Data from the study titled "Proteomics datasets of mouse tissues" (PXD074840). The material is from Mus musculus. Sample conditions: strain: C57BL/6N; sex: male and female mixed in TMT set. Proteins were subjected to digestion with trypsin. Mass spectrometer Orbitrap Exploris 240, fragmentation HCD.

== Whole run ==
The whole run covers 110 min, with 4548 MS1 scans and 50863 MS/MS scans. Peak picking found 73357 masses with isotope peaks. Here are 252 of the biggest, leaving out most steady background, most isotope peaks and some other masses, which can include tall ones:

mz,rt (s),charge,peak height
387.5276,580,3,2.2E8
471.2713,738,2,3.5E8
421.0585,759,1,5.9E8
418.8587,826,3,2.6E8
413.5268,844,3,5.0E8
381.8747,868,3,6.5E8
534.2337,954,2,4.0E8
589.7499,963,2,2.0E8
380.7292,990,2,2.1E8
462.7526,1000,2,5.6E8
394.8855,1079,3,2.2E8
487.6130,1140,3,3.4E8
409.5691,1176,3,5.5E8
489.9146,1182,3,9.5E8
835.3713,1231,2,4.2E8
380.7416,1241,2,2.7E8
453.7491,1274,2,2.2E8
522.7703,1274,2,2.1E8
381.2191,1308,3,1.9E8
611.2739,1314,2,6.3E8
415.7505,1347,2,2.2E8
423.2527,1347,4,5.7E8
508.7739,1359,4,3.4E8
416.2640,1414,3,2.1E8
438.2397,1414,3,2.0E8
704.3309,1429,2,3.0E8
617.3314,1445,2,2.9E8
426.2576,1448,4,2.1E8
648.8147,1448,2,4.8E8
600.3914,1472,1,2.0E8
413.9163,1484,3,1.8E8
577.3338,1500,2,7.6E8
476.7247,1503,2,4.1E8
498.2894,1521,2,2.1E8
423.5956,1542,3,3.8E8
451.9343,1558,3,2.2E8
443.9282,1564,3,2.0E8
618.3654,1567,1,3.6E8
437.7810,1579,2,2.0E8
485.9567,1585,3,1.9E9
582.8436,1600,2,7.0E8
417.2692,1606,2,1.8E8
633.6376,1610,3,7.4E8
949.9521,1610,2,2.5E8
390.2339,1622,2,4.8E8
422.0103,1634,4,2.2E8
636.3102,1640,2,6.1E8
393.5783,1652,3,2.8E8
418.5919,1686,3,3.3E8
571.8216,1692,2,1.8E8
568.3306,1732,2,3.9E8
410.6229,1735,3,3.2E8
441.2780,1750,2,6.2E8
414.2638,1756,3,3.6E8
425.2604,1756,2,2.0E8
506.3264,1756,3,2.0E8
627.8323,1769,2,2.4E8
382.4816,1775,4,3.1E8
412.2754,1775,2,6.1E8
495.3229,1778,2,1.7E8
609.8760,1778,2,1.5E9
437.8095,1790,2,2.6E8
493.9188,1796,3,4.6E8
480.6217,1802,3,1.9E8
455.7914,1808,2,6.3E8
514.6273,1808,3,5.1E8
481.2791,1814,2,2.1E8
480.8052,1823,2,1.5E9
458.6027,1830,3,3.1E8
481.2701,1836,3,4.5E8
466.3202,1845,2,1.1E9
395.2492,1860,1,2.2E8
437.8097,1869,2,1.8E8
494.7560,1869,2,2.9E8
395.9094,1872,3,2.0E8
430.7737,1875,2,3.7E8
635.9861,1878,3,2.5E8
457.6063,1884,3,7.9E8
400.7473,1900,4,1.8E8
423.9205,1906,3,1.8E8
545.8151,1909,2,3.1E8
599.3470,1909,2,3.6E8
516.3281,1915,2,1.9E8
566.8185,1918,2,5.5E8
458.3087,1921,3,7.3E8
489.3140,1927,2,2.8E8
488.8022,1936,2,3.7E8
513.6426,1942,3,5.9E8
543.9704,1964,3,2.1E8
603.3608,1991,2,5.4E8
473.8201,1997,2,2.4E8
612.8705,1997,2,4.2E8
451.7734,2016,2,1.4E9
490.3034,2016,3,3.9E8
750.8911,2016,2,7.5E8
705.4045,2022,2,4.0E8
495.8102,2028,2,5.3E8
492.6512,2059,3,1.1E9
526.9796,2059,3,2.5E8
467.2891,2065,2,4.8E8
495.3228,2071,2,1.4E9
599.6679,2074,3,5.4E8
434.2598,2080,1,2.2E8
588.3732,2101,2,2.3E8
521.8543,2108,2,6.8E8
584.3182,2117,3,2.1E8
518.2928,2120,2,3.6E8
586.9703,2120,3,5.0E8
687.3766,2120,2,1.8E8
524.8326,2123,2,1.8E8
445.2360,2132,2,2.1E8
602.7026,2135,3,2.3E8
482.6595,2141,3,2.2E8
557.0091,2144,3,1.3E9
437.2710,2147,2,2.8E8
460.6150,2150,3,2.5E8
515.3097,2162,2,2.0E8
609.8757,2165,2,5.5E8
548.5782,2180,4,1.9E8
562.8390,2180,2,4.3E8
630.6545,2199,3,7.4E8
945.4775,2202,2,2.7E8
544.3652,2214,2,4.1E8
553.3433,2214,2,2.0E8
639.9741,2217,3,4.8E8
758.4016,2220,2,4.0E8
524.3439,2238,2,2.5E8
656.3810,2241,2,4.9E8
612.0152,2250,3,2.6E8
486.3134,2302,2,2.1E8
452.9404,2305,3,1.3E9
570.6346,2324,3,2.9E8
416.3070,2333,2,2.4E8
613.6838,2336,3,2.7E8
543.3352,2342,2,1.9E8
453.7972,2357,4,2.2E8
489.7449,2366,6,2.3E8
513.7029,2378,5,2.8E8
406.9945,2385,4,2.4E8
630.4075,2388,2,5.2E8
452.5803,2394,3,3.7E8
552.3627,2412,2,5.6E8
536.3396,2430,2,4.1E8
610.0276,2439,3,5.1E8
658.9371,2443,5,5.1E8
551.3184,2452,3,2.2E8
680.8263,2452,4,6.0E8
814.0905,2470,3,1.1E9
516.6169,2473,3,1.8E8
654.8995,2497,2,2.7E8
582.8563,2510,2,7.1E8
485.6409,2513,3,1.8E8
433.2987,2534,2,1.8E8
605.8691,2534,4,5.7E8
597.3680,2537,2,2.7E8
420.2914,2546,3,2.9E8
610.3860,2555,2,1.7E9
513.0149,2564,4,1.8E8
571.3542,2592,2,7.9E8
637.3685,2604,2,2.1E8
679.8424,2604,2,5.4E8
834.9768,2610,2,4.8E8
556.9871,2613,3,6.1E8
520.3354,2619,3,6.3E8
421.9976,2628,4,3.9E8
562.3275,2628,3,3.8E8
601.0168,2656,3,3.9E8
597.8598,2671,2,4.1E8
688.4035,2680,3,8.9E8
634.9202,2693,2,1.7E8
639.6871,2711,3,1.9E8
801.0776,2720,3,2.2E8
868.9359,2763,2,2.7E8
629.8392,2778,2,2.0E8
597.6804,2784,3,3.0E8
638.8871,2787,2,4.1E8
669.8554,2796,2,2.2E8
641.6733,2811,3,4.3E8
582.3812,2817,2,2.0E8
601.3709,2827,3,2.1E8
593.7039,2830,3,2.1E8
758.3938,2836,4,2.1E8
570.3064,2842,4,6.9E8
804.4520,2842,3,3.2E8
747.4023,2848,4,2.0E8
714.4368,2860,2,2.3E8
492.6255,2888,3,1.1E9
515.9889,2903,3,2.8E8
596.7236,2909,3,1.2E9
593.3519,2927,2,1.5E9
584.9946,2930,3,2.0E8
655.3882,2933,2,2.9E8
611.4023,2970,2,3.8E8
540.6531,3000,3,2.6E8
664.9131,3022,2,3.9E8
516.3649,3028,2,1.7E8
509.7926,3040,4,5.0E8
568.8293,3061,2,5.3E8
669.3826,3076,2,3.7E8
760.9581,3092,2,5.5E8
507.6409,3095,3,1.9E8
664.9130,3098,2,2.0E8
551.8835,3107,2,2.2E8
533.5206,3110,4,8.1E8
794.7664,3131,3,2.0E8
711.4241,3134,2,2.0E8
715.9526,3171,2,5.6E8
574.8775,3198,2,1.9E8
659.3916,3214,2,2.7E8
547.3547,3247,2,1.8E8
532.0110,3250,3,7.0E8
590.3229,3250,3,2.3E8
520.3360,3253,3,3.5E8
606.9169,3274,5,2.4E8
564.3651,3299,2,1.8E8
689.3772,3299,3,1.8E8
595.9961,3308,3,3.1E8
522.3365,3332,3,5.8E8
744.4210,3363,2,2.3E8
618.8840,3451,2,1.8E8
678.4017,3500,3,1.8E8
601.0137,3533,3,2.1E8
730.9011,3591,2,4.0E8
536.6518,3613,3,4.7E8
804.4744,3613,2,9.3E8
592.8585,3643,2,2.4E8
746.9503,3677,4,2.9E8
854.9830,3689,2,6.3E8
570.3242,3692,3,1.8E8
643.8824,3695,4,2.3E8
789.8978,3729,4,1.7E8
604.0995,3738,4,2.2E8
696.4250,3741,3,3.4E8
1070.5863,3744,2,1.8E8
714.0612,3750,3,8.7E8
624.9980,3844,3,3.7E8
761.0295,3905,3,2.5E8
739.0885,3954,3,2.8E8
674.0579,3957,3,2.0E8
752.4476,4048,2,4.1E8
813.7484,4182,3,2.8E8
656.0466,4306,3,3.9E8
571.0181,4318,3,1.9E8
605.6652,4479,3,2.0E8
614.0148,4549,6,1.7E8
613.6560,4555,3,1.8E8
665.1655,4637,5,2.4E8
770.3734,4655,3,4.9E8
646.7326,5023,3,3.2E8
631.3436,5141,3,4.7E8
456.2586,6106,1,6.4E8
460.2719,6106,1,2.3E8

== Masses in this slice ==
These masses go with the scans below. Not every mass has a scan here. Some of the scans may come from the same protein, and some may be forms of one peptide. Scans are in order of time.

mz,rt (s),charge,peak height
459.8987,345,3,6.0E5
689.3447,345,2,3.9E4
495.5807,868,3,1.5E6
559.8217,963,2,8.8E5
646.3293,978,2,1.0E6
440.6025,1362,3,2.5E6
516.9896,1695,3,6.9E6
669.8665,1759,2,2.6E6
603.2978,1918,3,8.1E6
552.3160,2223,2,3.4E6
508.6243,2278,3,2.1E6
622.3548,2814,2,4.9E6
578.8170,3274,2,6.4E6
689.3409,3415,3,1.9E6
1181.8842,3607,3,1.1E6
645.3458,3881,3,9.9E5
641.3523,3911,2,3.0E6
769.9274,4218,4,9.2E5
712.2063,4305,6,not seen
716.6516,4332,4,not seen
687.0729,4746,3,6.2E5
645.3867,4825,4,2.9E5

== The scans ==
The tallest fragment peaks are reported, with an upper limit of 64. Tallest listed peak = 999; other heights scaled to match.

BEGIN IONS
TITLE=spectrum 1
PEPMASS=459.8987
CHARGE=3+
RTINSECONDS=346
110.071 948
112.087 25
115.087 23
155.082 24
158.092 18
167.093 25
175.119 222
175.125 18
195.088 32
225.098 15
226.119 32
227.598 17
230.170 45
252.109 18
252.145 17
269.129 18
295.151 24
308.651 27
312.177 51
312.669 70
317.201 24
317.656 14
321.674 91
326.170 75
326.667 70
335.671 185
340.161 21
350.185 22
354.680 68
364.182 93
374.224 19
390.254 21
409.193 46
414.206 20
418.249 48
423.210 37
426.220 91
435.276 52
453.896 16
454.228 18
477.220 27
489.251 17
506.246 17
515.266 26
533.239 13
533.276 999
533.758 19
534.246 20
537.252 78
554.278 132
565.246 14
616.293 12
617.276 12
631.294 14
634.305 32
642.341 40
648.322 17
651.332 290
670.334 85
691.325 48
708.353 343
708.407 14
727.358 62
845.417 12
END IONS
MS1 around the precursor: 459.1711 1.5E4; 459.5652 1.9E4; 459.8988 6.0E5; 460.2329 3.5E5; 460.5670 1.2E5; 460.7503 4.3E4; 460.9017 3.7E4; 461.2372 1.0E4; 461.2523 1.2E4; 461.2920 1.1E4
Peptide candidates:
1. [+229.1629]-STDHGPQNHR (prob. 0.99)
Protein: Mitochondrial 10-formyltetrahydrofolate dehydrogenase (Aldh1l2, Q8K009)
Peaks accounted for: immonium H (110.071); immonium R-NH3 (112.087); GP internal (155.082); y1-NH3 (158.092); HG-CO internal (167.093); y1 (175.119); HG internal (195.088); PQ internal (226.119); intact tag (230.170); NH internal (252.109); y4-NH3²⁺ (269.129); y2-NH3 (295.151); y2 (312.177); b1 (317.201); y5-NH3²⁺ (317.656); y5²⁺ (326.170); b4-H2O²⁺ (326.667); b4²⁺ (335.671); PQN internal (340.161); y6²⁺ (354.680); b5²⁺ (364.182); a2 (390.254); y3-NH3 (409.193); b2 (418.249); y7²⁺ (423.210); y3 (426.220); p-H2O³⁺ (453.896); p-NH3³⁺ (454.228); PQNH internal (477.220); b3-H2O (515.266); b3 (533.276); b8²⁺ (533.758); y4-NH3 (537.252); y4 (554.278); y5-NH3 (634.305); a4 (642.341); y5 (651.332); b4 (670.334); y6-NH3 (691.325); y6 (708.353); b5 (727.358); y7 (845.417)

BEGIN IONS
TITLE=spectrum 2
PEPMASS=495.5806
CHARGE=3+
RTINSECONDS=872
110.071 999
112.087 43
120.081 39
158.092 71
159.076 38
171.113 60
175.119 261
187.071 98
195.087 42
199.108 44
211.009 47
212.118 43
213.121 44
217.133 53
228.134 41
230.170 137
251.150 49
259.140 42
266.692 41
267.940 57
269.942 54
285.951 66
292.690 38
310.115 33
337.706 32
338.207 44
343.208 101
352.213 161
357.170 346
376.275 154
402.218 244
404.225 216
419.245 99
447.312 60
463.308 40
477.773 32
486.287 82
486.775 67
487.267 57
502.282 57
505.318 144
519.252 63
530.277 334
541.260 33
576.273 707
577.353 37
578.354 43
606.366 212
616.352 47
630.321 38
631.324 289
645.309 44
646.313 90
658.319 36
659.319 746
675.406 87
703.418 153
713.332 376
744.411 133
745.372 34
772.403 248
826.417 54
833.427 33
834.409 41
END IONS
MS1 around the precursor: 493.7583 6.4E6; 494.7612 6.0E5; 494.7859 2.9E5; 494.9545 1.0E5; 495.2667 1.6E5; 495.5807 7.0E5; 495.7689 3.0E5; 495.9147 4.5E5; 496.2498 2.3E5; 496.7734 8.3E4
Peptide candidates:
1. [+229.1629]-GDQELHGDQTR (prob. 0.99)
Protein: Cell adhesion molecule 3 (Cadm3, Q99N28)
Peaks accounted for: immonium H (110.071); immonium R-NH3 (112.087); y1-NH3 (158.092); y1 (175.119); HG internal (195.087); intact tag (230.170); LH internal (251.150); y2-NH3 (259.140); HGD internal (310.115); y6²⁺ (357.170); b2 (402.218); y3 (404.225); a3 (502.282); y4 (519.252); b3 (530.277); b8²⁺ (541.260); y5 (576.273); a4 (631.324); b4 (659.319); y6 (713.332); a5 (744.411); b5 (772.403); y7 (826.417)

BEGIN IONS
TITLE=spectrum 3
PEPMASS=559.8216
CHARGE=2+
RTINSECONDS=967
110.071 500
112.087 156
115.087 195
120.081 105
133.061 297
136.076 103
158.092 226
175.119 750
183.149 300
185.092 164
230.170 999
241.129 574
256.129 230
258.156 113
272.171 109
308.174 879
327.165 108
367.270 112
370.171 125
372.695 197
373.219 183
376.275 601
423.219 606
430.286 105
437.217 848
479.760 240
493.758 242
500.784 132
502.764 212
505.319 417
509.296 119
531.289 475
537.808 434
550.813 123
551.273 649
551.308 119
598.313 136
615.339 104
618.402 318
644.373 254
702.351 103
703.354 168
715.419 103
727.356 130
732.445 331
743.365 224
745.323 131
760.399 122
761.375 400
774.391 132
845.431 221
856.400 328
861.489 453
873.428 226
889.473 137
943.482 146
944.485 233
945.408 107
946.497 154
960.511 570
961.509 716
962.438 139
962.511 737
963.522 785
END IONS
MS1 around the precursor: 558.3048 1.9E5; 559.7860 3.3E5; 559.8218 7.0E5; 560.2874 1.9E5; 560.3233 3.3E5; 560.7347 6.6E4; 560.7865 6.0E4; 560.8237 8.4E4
Peptide candidates:
1. TRENLEK[+229.1629] (prob. 0.99)
Protein: Caveolae-associated protein 1 (Cavin1, O54724)
Peaks accounted for: immonium R-NH3 (112.087); intact tag (230.170); b2-NH3 (241.129); b2 (258.156); b3-NH3 (370.171); y1 (376.275); y6-NH3²⁺ (500.784); y2 (505.319); y6²⁺ (509.296); p-H2O²⁺ (550.813); p-NH3²⁺ (551.308); y3 (618.402); y4-NH3 (715.419); y4 (732.445); b6 (743.365); y5 (861.489)

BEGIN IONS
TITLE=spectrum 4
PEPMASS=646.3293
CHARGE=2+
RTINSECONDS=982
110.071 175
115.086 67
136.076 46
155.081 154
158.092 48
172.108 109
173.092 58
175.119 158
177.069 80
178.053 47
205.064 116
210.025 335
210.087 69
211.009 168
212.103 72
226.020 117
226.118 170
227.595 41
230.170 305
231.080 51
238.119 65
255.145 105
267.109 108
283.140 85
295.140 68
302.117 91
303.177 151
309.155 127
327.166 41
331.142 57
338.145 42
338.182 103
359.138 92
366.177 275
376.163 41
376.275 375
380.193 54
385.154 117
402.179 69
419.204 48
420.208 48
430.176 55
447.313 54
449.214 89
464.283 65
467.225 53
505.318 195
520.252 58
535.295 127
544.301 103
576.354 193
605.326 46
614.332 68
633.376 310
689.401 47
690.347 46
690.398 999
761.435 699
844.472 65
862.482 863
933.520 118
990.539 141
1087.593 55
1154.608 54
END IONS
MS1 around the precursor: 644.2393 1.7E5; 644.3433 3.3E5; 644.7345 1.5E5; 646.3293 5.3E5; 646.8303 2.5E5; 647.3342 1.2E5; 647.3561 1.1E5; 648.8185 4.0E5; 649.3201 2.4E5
Peptide candidates:
1. [+42.0106]-MAGQDSGNLK[+229.1629] (prob. 0.35)
Protein: Malignant fibrous histiocytoma-amplified sequence 1 homolog (Mfhas1, Q3V1N1), if the peptide is right
Peaks accounted for: intact tag (230.170); b3 (302.117); y1 (376.275); a4 (402.179); b4 (430.176); y6-H2O (844.472); y6 (862.482); y7 (990.539)

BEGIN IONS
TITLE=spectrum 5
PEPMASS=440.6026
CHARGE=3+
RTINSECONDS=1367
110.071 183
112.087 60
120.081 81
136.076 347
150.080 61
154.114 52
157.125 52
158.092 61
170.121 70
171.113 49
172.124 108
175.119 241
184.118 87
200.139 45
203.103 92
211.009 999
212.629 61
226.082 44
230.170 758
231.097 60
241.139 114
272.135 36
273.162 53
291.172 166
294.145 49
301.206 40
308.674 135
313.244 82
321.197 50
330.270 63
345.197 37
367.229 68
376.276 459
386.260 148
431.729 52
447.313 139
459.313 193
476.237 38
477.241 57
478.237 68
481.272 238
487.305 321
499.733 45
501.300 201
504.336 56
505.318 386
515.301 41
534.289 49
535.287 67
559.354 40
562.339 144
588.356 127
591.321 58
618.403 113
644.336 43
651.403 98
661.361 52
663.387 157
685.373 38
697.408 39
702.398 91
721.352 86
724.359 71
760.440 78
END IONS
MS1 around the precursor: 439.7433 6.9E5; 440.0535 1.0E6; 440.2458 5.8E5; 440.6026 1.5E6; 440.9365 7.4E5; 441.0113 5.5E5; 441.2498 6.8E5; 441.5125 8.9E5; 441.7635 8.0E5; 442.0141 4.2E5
Peptide candidates:
1. TK[+229.1629]ENLEK[+229.1629] (prob. 0.98)
Protein: Caveolae-associated protein 1 (Cavin1, O54724)
Peaks accounted for: intact tag (230.170); y1 (376.276); b2 (459.313); y2-H2O (487.305); y2 (505.318); b3 (588.356); y3 (618.403); b4-NH3 (685.373); b4 (702.398)

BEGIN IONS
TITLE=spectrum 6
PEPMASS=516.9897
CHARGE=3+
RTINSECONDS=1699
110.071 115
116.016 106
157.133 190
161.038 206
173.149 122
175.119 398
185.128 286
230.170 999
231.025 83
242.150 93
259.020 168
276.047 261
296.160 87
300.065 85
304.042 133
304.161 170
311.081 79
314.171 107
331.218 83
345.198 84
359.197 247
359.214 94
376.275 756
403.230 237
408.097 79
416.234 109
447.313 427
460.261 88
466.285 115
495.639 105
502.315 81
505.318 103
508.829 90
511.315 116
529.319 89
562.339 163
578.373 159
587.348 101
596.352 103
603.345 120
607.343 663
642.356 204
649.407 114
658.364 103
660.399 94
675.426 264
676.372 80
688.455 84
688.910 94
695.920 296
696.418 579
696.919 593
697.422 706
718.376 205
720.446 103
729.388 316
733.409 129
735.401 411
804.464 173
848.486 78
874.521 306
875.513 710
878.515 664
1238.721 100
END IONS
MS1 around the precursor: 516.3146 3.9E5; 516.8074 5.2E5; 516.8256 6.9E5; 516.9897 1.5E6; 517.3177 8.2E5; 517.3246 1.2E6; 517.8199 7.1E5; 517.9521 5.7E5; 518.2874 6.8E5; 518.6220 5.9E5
Peptide candidates:
1. [+229.1629]-TK[+229.1629]ENLEK[+229.1629] (prob. 0.90)
Protein: Caveolae-associated protein 1 (Cavin1, O54724)
Peaks accounted for: intact tag (230.170); b1 (331.218); y1 (376.275); b4²⁺ (466.285); y2 (505.318); p-NH3³⁺ (511.315); b6²⁺ (587.348)

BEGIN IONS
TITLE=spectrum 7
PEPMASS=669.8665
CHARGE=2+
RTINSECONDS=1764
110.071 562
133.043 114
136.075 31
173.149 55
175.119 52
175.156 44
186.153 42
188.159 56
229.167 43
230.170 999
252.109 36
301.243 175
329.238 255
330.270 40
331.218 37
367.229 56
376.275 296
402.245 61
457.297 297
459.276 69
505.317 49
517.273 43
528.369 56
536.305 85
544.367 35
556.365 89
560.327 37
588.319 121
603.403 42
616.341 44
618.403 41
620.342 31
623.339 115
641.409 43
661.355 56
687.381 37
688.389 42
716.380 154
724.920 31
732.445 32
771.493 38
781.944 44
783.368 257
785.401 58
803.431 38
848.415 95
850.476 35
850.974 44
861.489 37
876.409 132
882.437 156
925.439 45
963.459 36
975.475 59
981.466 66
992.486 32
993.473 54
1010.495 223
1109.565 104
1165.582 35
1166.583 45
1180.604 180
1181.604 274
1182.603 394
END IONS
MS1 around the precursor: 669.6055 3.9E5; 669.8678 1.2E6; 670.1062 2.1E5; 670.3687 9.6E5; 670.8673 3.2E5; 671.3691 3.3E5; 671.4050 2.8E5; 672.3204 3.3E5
Peptide candidates:
1. [+229.1629]-VQVC[+57.0215]SC[+57.0215]K[+229.1629] (prob. 0.99)
Protein: Cadherin-13 (Cdh13, Q9WTR5)
Peaks accounted for: immonium C(cam) (133.043); intact tag (230.170); a1 (301.243); b1 (329.238); y1 (376.275); b2 (457.297); a3 (528.369); y2 (536.305); b3 (556.365); y3 (623.339); p-NH3²⁺ (661.355); y4 (783.368); b5 (803.431); y5 (882.437); b6 (963.459); y6-H2O (992.486); y6-NH3 (993.473); y6 (1010.495)

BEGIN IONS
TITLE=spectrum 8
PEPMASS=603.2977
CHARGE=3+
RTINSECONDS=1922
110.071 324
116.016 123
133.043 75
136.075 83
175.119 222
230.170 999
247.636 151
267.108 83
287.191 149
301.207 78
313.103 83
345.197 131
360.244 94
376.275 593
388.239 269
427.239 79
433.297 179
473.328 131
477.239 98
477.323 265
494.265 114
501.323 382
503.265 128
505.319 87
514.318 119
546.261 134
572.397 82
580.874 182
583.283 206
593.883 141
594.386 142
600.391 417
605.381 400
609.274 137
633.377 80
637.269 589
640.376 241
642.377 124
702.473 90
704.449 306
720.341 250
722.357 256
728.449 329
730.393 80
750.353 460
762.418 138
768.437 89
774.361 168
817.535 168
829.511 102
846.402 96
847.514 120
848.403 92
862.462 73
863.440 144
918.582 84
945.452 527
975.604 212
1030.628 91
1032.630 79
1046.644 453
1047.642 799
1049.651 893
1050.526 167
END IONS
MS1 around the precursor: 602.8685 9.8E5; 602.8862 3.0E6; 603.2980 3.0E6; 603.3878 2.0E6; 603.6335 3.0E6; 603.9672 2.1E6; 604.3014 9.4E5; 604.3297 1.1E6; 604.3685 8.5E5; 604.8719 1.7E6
Peptide candidates:
1. [+229.1629]-SC[+57.0215]C[+57.0215]LIPQHSGTYR (prob. 0.99)
Protein: Gamma-crystallin B (Crygb, P04344)
Peaks accounted for: immonium H (110.071); immonium C(cam) (133.043); immonium Y (136.075); y1 (175.119); intact tag (230.170); b2 (477.239); y5 (583.283); a3 (609.274); b3 (637.269); y6 (720.341); a4 (722.357); b4 (750.353); y7 (848.403); b5 (863.440); y8 (945.452)
Probable second peptide in the scan: [+229.1629]-GTLVQTK[+229.1629] (2+, m/z 602.89): y1 (376.275); b2 (388.239); y2 (477.323); b3 (501.323); b4 (600.391); y3 (605.381); y4 (704.449); b5 (728.449); y5 (817.535); y6 (918.582)

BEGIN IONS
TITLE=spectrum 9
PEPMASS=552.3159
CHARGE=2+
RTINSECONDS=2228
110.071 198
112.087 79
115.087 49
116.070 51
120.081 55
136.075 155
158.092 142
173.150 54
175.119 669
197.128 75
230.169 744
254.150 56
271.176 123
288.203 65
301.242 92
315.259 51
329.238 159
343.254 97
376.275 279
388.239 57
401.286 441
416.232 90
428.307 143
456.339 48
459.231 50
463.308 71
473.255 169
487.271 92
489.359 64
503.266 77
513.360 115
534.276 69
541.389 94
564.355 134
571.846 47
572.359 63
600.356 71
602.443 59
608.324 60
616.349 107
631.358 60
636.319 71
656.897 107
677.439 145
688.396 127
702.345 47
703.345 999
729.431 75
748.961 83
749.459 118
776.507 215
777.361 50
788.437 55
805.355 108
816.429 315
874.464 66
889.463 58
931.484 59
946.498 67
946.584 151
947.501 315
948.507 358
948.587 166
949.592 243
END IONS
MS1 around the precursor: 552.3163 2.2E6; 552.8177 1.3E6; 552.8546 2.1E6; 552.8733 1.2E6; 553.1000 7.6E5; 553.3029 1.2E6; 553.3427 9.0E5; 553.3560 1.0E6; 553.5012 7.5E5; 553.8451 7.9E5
Peptide candidates:
1. [+229.1629]-GEATDLLR (prob. 0.99)
Protein: Caveolae-associated protein 1 (Cavin1, O54724)
Peaks accounted for: immonium R-NH3 (112.087); y1-NH3 (158.092); y1 (175.119); intact tag (230.169); y2-NH3 (271.176); y2 (288.203); a2 (388.239); y3 (401.286); b2 (416.232); b3 (487.271); y6 (688.396); b5 (703.345); a6 (788.437); b6 (816.429)

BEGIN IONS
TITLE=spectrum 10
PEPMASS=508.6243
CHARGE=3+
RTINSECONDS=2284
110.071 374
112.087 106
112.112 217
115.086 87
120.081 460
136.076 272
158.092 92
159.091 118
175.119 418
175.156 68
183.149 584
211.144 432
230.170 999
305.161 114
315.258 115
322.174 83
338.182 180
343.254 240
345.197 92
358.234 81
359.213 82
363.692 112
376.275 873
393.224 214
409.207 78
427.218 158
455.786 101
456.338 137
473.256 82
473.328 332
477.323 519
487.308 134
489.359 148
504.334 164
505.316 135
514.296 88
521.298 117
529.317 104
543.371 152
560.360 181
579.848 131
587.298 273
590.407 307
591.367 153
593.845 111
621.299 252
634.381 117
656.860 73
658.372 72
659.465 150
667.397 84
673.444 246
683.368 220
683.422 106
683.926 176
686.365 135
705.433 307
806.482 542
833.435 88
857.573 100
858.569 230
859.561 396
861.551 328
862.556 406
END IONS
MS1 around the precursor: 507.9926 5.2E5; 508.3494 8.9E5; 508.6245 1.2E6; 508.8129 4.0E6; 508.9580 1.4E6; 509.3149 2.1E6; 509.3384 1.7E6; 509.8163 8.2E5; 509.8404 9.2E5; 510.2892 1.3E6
Peptide candidates:
1. [+229.1629]-QYLLRPGEYR (prob. 0.85)
Protein: Gamma-crystallin B (Crygb, P04344) (or a close relative)
Peaks accounted for: immonium R-NH3 (112.087); immonium Y (136.076); y1-NH3 (158.092); y1 (175.119); intact tag (230.170); y2 (338.182); b1 (358.234); b2 (521.298); b7²⁺ (529.317); b8²⁺ (593.845); y5 (621.299); b3 (634.381)
Probable second peptide in the scan: [+229.1629]-DQNVFVSQK[+229.1629] (3+, m/z 508.29): y1 (376.275); b2 (473.256); y2 (504.334); b3 (587.298); y3 (591.367); b4 (686.365); b5 (833.435)

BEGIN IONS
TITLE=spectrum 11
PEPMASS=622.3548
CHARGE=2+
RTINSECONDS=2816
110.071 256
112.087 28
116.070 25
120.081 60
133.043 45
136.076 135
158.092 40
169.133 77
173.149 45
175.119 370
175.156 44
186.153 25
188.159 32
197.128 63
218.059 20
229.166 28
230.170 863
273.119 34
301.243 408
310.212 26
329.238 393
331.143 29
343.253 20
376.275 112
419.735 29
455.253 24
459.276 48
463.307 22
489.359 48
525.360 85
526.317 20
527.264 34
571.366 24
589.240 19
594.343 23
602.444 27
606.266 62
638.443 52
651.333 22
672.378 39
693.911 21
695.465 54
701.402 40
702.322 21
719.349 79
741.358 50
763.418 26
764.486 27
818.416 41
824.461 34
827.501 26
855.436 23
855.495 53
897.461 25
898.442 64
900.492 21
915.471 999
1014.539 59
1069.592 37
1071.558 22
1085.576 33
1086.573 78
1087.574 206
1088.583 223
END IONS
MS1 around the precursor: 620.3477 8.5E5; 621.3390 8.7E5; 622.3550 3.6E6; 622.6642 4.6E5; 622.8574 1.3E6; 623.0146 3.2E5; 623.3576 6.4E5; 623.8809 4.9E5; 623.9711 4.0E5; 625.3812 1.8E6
Peptide candidates:
1. [+229.1629]-VPVLGC[+57.0215]VDR (prob. 0.99)
Protein: Lymphocyte antigen 6 complex locus protein G6c (Ly6g6c, Q9Z1Q4)
Peaks accounted for: immonium R-NH3 (112.087); immonium C(cam) (133.043); y1-NH3 (158.092); PV-CO internal (169.133); y1 (175.119); PV internal (197.128); GC[+57.0215] internal (218.059); intact tag (230.170); y2-NH3 (273.119); a1 (301.243); PVL internal (310.212); b1 (329.238); LGC[+57.0215] internal (331.143); b3 (525.360); PVLGC[+57.0215] internal (527.264); y5-NH3 (589.240); y5 (606.266); b4 (638.443); b5 (695.465); y6-NH3 (702.322); y6 (719.349); y7 (818.416); a6 (827.501); b6 (855.495); y8-H2O (897.461); y8-NH3 (898.442); y8 (915.471); b8 (1069.592)

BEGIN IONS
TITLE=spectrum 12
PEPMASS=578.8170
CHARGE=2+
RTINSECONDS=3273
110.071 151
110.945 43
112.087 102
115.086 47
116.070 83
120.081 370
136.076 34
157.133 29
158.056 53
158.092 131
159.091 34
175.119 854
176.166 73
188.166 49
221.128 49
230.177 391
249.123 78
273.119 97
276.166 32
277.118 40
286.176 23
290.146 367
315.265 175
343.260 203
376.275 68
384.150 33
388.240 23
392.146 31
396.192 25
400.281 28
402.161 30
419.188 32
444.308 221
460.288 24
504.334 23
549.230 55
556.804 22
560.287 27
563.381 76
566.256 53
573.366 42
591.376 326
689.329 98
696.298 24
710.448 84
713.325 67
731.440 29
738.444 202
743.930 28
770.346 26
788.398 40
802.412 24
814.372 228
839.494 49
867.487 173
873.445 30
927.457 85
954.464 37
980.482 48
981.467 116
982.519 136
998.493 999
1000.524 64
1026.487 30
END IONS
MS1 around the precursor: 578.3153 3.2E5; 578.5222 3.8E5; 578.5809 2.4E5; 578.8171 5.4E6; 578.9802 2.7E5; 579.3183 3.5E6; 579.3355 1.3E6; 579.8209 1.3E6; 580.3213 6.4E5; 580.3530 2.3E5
Peptide candidates:
1. [+229.1629]-ITFFEDR (prob. 0.90)
Protein: Gamma-crystallin B (Crygb, P04344) (or a close relative)
Peaks accounted for: immonium R-NH3 (112.087); immonium F (120.081); y1-NH3 (158.092); y1 (175.119); TF-CO internal (221.128); TF internal (249.123); y2-NH3 (273.119); FE internal (277.118); y2 (290.146); a1 (315.265); b1 (343.260); FED internal (392.146); TFF internal (396.192); y3-NH3 (402.161); y3 (419.188); b2 (444.308); y4-NH3 (549.230); a3 (563.381); y4 (566.256); b3-H2O (573.366); b3 (591.376); y5-NH3 (696.298); a4 (710.448); y5 (713.325); b4 (738.444); y6 (814.372); a5 (839.494); b5 (867.487); b6 (982.519)

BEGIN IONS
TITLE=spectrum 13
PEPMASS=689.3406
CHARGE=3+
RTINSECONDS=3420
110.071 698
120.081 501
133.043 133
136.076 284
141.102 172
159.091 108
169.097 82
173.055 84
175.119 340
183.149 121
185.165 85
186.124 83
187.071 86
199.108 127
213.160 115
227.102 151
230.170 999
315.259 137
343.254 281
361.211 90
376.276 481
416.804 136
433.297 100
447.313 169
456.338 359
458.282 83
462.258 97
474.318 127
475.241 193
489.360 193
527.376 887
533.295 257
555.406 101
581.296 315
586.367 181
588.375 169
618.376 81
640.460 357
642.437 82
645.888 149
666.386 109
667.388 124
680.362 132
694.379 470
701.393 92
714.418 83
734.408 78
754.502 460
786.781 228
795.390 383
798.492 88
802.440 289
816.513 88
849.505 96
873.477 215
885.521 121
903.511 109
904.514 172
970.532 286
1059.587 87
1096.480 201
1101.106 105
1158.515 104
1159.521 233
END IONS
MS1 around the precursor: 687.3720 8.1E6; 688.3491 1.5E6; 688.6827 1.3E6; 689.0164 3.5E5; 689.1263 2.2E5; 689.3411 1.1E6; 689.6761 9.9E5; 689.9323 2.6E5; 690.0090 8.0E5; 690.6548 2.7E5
Peptide candidates:
1. [+229.1629]-MTAFDADDPATDNALLR (prob. 0.99)
Protein: Cadherin-13 (Cdh13, Q9WTR5)
Peaks accounted for: immonium F (120.081); y1 (175.119); intact tag (230.170); b1 (361.211); b2 (462.258); b3 (533.295); y5 (586.367); b4 (680.362); y6 (701.393); b5 (795.390); y7 (802.440); y8 (873.477); y9 (970.532); b8 (1096.480)
Probable second peptide in the scan: [+229.1629]-YMGLPIPEDNLDHYR (3+, m/z 688.01): y3 (475.241); b3 (581.296); b4 (694.379); b6 (904.514); y9 (1158.515)

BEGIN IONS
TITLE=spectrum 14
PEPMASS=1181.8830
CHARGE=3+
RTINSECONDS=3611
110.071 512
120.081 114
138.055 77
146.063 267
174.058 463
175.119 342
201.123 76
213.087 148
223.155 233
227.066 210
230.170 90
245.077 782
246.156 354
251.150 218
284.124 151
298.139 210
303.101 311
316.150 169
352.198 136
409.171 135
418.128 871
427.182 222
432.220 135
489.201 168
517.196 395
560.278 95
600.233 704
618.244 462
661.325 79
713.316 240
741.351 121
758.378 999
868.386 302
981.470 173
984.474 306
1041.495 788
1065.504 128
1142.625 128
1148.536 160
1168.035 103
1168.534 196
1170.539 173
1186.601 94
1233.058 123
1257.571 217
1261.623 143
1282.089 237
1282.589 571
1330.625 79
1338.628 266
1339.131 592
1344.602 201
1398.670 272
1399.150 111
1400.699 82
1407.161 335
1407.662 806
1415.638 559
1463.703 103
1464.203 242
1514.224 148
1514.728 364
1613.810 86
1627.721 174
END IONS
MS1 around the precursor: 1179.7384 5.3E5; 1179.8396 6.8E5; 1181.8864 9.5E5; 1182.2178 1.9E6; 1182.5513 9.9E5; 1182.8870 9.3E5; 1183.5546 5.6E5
Peptide candidates:
1. [+42.0106]-MEDVTLHIVERPYSGFPDASSEGPEPTQGEAR (prob. 0.99)
Protein: Caveolae-associated protein 1 (Cavin1, O54724)
Peaks accounted for: immonium H (110.071); immonium F (120.081); a1 (146.063); b1 (174.058); y1 (175.119); VT internal (201.123); PD internal (213.087); LH-CO internal (223.155); ED-H2O internal (227.066); ED internal (245.077); y2 (246.156); LH internal (251.150); PDA internal (284.124); DVT-H2O internal (298.139); b2 (303.101); DVT internal (316.150); TLH internal (352.198); b3 (418.128); y4 (432.220); a4 (489.201); b4 (517.196); y5 (560.278); b5-H2O (600.233); b5 (618.244); y6 (661.325); b6-H2O (713.316); y7-NH3 (741.351); y7 (758.378); b7 (868.386); b8 (981.470); y9 (984.474); y10 (1041.495); y22²⁺ (1168.035); y22²⁺ isotope (1168.534); y11 (1170.539); y12 (1257.571); y24²⁺ (1282.089); y24²⁺ isotope (1282.589); y25²⁺ (1338.628); y25²⁺ isotope (1339.131); y13 (1344.602); y26²⁺ (1407.161); y26²⁺ isotope (1407.662); y14 (1415.638); y27²⁺ (1463.703); y27²⁺ isotope (1464.203); y28²⁺ (1514.224); y28²⁺ isotope (1514.728); y16 (1627.721)

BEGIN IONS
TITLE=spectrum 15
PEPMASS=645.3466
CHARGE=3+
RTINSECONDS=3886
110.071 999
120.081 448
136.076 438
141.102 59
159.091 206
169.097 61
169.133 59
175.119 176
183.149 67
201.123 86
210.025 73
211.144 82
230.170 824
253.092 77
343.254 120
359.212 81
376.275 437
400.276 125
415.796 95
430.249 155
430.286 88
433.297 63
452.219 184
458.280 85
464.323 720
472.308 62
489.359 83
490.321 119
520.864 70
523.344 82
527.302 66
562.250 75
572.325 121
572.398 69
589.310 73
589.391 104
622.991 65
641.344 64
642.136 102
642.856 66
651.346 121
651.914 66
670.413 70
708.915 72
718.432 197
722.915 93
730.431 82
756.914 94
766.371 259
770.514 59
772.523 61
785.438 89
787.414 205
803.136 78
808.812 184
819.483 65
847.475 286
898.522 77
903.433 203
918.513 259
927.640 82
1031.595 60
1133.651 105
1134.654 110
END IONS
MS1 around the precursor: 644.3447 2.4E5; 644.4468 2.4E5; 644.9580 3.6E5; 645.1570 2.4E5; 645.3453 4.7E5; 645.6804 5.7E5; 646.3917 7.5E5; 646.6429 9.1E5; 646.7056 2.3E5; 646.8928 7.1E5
Peptide candidates:
1. [+229.1629]-LFVEEAIHDEFVTR (prob. 0.99)
Protein: Mitochondrial 10-formyltetrahydrofolate dehydrogenase (Aldh1l2, Q8K009)
Peaks accounted for: immonium H (110.071); immonium F (120.081); y1 (175.119); intact tag (230.170); b1 (343.254); y7²⁺ (452.219); b2-H2O (472.308); b2 (490.321); b3 (589.391); y5 (651.346); b4 (718.432); y6 (766.371); a5 (819.483); b5 (847.475); y7 (903.433); b6 (918.513); b7 (1031.595)

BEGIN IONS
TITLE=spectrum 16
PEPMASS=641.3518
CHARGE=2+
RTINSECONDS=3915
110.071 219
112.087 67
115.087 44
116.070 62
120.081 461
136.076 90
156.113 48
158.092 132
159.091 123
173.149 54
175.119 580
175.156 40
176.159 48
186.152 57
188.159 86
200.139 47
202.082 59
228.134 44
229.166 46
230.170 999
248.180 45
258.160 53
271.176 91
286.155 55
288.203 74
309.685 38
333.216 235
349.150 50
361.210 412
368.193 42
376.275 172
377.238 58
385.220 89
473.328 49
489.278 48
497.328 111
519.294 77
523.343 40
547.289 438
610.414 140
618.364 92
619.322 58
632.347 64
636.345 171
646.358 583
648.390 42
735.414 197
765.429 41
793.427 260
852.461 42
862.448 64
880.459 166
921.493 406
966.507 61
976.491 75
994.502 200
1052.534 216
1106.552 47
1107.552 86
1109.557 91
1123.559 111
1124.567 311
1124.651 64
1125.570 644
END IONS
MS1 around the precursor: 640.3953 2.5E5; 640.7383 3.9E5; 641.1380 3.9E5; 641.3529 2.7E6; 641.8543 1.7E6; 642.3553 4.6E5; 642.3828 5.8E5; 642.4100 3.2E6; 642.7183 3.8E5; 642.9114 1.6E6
Peptide candidates:
1. [+229.1629]-MWVFSNLR (prob. 0.99)
Protein: Lymphocyte antigen 6 complex locus protein G6c (Ly6g6c, Q9Z1Q4)
Peaks accounted for: immonium R-NH3 (112.087); immonium F (120.081); y1-NH3 (158.092); immonium W (159.091); y1 (175.119); NL-CO internal (200.139); SN internal (202.082); NL internal (228.134); intact tag (230.170); WV-CO internal (258.160); y2-NH3 (271.176); WV internal (286.155); y2 (288.203); a1 (333.216); FSN internal (349.150); b1 (361.210); y3-NH3 (385.220); y4 (489.278); a2 (519.294); b2 (547.289); a3 (618.364); y5-NH3 (619.322); p-H2O²⁺ (632.347); y5 (636.345); b3 (646.358); y6 (735.414); a4 (765.429); b4 (793.427); a5 (852.461); b5-H2O (862.448); b5 (880.459); y7 (921.493); a6 (966.507); b6-H2O (976.491); b6 (994.502)

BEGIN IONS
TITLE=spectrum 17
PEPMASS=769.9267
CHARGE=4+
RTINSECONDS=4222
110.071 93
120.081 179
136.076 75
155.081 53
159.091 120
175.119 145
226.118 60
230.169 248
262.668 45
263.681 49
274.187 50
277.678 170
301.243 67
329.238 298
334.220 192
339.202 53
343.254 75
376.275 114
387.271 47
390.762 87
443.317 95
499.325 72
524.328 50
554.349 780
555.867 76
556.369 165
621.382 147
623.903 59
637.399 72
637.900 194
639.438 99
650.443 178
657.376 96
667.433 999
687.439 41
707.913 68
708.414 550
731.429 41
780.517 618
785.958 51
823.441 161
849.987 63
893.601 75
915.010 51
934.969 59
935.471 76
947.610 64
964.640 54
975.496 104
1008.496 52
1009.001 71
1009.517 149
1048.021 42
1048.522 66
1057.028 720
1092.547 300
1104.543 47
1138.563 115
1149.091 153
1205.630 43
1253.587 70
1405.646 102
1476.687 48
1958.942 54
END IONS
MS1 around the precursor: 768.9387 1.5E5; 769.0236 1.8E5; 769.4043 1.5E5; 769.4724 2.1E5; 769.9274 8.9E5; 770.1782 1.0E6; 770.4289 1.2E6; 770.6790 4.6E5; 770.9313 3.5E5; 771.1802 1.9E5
Peptide candidates:
1. [+229.1629]-VPQLLIAPFK[+229.1629]EEDEWDSPHIVR (prob. 0.99)
Protein: Prolyl 4-hydroxylase subunit alpha-2 (P4ha2, Q60716)
Peaks accounted for: immonium H (110.071); immonium F (120.081); immonium W (159.091); y1 (175.119); PQ internal (226.118); intact tag (230.169); y4²⁺ (262.668); y2 (274.187); a1 (301.243); b1 (329.238); PQL internal (339.202); y3 (387.271); y4 (524.328); b3 (554.349); y5 (621.382); a4 (639.438); b4 (667.433); y6 (708.414); PFK[+229.1629]E internal (731.429); b5 (780.517); y7 (823.441); b6 (893.601); y13²⁺ (934.969); y13²⁺ isotope (935.471); b7-NH3 (947.610); b7 (964.640); PFK[+229.1629]EED internal (975.496); y14²⁺ (1008.496); y14²⁺ isotope (1009.001); y8 (1009.517); y15-H2O²⁺ (1048.021); y15-NH3²⁺ (1048.522); y15²⁺ (1057.028); y16²⁺ (1092.547); y9 (1138.563); y17²⁺ (1149.091); y18²⁺ (1205.630); y10 (1253.587)

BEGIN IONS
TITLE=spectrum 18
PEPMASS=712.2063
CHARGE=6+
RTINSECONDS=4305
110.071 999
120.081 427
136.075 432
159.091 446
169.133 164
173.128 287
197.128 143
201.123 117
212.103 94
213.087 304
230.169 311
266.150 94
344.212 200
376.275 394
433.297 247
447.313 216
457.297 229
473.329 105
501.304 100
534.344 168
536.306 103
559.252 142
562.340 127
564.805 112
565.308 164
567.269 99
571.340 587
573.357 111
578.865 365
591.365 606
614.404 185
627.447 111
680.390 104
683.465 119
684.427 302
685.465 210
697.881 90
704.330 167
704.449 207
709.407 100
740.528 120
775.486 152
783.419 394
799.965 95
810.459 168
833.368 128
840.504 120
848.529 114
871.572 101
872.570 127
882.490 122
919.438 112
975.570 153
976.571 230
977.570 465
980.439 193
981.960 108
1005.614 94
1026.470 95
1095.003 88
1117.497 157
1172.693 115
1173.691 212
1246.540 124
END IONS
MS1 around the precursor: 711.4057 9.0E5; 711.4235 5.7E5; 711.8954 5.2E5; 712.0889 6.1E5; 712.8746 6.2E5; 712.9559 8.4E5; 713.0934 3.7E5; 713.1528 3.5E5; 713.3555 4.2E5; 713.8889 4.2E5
Peptide candidates:
1. [+229.1629]-MLDSGADYLHLDVMDGHFVPNITFGHPVVESLRK[+229.1629] (prob. 0.60)
Protein: Ribulose-phosphate 3-epimerase (Rpe, Q8VEE0), if the peptide is right
Peaks accounted for: immonium H (110.071); immonium F (120.081); immonium Y (136.075); intact tag (230.169); y1 (376.275); y13³⁺ (571.340); y8²⁺ (578.865); y3-H2O (627.447); y12²⁺ (799.965); b7 (919.438); b16²⁺ (981.960)

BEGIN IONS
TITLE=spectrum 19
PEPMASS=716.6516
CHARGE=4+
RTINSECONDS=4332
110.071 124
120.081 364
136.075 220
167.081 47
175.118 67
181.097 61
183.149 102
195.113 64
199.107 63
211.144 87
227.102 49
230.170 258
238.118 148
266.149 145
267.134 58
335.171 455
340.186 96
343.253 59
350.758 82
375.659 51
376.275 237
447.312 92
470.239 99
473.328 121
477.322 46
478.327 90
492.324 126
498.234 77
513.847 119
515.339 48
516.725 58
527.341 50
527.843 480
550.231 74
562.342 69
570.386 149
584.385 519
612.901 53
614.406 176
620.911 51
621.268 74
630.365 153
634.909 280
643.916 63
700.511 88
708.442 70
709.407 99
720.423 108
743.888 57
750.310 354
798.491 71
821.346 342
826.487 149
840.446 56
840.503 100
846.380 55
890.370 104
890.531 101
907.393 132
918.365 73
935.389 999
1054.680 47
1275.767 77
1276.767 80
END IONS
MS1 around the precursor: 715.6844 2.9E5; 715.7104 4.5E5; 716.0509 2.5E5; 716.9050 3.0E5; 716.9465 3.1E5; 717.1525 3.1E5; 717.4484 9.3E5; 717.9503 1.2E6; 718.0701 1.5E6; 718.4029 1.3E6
Peptide candidates:
1. [+229.1629]-TLEGPVPLEVIVIDQNDNRPIFR (prob. 0.60)
Protein: Cadherin-13 (Cdh13, Q9WTR5), if the peptide is right
Peaks accounted for: immonium F (120.081); y1 (175.118); intact tag (230.170); b4 (630.365); b5-H2O (709.407); y12²⁺ (743.888); a6 (798.491); b6 (826.487)
Probable second peptide in the scan: [+229.1629]-ALTVPELTQQMFDAK[+229.1629] (3+, m/z 717.40): y1 (376.275); y2 (447.312); b3 (515.339); y3 (562.342); b4 (614.406); y5 (840.446); b6 (840.503)

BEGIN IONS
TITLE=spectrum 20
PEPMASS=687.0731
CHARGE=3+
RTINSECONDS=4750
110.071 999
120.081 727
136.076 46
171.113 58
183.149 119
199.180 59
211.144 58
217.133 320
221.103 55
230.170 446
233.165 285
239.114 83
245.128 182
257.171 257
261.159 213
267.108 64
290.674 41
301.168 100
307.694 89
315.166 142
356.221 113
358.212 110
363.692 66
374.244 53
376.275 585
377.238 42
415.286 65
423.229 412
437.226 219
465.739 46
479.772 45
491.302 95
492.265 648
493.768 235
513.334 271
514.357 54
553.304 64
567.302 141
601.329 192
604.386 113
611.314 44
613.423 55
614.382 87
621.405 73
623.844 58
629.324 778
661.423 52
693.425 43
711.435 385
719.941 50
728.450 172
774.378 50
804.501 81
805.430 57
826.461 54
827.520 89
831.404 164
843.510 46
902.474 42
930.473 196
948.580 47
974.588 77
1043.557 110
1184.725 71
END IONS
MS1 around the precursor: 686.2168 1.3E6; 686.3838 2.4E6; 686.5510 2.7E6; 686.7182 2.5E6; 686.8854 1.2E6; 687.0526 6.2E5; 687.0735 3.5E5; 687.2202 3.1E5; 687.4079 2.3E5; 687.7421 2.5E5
Peptide candidates:
1. [+229.1629]-SDQVN[+0.9840]GVLVLSLLDK[+229.1629] (prob. 0.85)
Protein: Caveolae-associated protein 1 (Cavin1, O54724)
Peaks accounted for: intact tag (230.170); y1 (376.275); y2 (491.302); y3 (604.386); b5 (774.378); y5 (804.501); b6 (831.404); a7 (902.474); b7 (930.473); b8 (1043.557)

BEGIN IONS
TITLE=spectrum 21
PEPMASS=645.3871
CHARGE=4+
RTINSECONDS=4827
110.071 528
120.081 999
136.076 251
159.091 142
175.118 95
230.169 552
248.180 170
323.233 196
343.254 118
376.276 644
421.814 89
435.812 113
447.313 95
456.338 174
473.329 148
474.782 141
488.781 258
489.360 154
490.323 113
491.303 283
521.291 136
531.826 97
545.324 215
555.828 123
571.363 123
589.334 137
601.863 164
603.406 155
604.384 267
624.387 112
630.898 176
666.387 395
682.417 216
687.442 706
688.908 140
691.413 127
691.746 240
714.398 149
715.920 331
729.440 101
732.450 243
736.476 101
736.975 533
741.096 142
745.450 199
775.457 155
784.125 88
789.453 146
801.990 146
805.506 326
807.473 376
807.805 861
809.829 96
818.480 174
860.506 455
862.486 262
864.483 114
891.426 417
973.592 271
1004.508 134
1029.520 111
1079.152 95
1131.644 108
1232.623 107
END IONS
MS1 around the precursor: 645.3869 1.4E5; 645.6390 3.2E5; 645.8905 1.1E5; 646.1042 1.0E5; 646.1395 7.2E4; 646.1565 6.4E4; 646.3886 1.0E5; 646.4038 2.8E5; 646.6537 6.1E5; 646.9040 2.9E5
Peptide candidates:
1. [+229.1629]-MK[+229.1629]EEIIEVFVQELRK[+229.1629] (prob. 0.98)
Protein: Vasodilator-stimulated phosphoprotein (Vasp, P70460)
Peaks accounted for: immonium F (120.081); intact tag (230.169); y3²⁺ (323.233); y1 (376.276); b4²⁺ (488.781); b5²⁺ (545.324); b6²⁺ (601.863); y8²⁺ (624.387); b7²⁺ (666.387); y9²⁺ (688.908); b8²⁺ (715.920); y10²⁺ (745.450); b9²⁺ (789.453); y11²⁺ (801.990)
Probable second peptide in the scan: [+229.1629]-LIC[+57.0215]C[+57.0215]DILDVLDK[+229.1629] (3+, m/z 645.70): b2 (456.338); y2 (491.303); y3 (604.384); y5 (818.480); b5 (891.426); b6 (1004.508); b8 (1232.623)

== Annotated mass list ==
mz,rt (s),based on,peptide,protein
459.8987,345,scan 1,[+229.1629]-STDHGPQNHR,Aldh1l2
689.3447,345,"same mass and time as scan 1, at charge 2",[+229.1629]-STDHGPQNHR,Aldh1l2
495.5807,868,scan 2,[+229.1629]-GDQELHGDQTR,Cadm3
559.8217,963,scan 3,TRENLEK[+229.1629],Cavin1
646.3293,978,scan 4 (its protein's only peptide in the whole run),[+42.0106]-MAGQDSGNLK[+229.1629] (only a guess),"Mfhas1, if the peptide is right (rests on one peptide)"
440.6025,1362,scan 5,TK[+229.1629]ENLEK[+229.1629],Cavin1
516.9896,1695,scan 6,[+229.1629]-TK[+229.1629]ENLEK[+229.1629],Cavin1
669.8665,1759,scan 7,[+229.1629]-VQVC[+57.0215]SC[+57.0215]K[+229.1629],Cdh13
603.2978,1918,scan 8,[+229.1629]-SC[+57.0215]C[+57.0215]LIPQHSGTYR,Crygb
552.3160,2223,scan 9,[+229.1629]-GEATDLLR,Cavin1
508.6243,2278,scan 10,[+229.1629]-QYLLRPGEYR,Crygb (or a close relative)
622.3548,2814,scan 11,[+229.1629]-VPVLGC[+57.0215]VDR,Ly6g6c
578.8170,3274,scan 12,[+229.1629]-ITFFEDR,Crygb (or a close relative)
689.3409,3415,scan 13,[+229.1629]-MTAFDADDPATDNALLR,Cdh13
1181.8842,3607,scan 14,[+42.0106]-MEDVTLHIVERPYSGFPDASSEGPEPTQGEAR,Cavin1
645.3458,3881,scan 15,[+229.1629]-LFVEEAIHDEFVTR,Aldh1l2
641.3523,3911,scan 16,[+229.1629]-MWVFSNLR,Ly6g6c
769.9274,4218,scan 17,[+229.1629]-VPQLLIAPFK[+229.1629]EEDEWDSPHIVR,P4ha2
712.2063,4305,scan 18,[+229.1629]-MLDSGADYLHLDVMDGHFVPNITFGHPVVESLRK[+229.1629] (uncertain),"Rpe, if the peptide is right"
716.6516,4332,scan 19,[+229.1629]-TLEGPVPLEVIVIDQNDNRPIFR (uncertain),"Cdh13, if the peptide is right"
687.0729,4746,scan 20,[+229.1629]-SDQVN[+0.9840]GVLVLSLLDK[+229.1629],Cavin1
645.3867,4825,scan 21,[+229.1629]-MK[+229.1629]EEIIEVFVQELRK[+229.1629],Vasp

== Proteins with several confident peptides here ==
- Scans 1 and 15: 2 peptides of Mitochondrial 10-formyltetrahydrofolate dehydrogenase (Aldh1l2, Q8K009). These scans cover residues 734-747 and 764-773 of its 923 residues.
- Scans 3, 5, 6, 9, 14 and 20: 5 peptides of Caveolae-associated protein 1 (Cavin1, O54724). These scans cover residues 1-32, 48-62, 250-256, 261-267 and 358-365 of its 392 residues.
- Scans 7 and 13: 2 peptides of Cadherin-13 (Cdh13, Q9WTR5). These scans cover residues 267-283 and 677-683 of its 714 residues. Scan 19 may belong here too.
- Scans 8, 10 and 12: 3 peptides of Gamma-crystallin B (Crygb, P04344). These scans cover residues 4-10, 78-90 and 144-153 of its 175 residues. 2 of the peptides could also come from a close relative.
- Scans 11 and 16: 2 peptides of Lymphocyte antigen 6 complex locus protein G6c (Ly6g6c, Q9Z1Q4). These scans cover residues 29-37 and 58-65 of its 126 residues.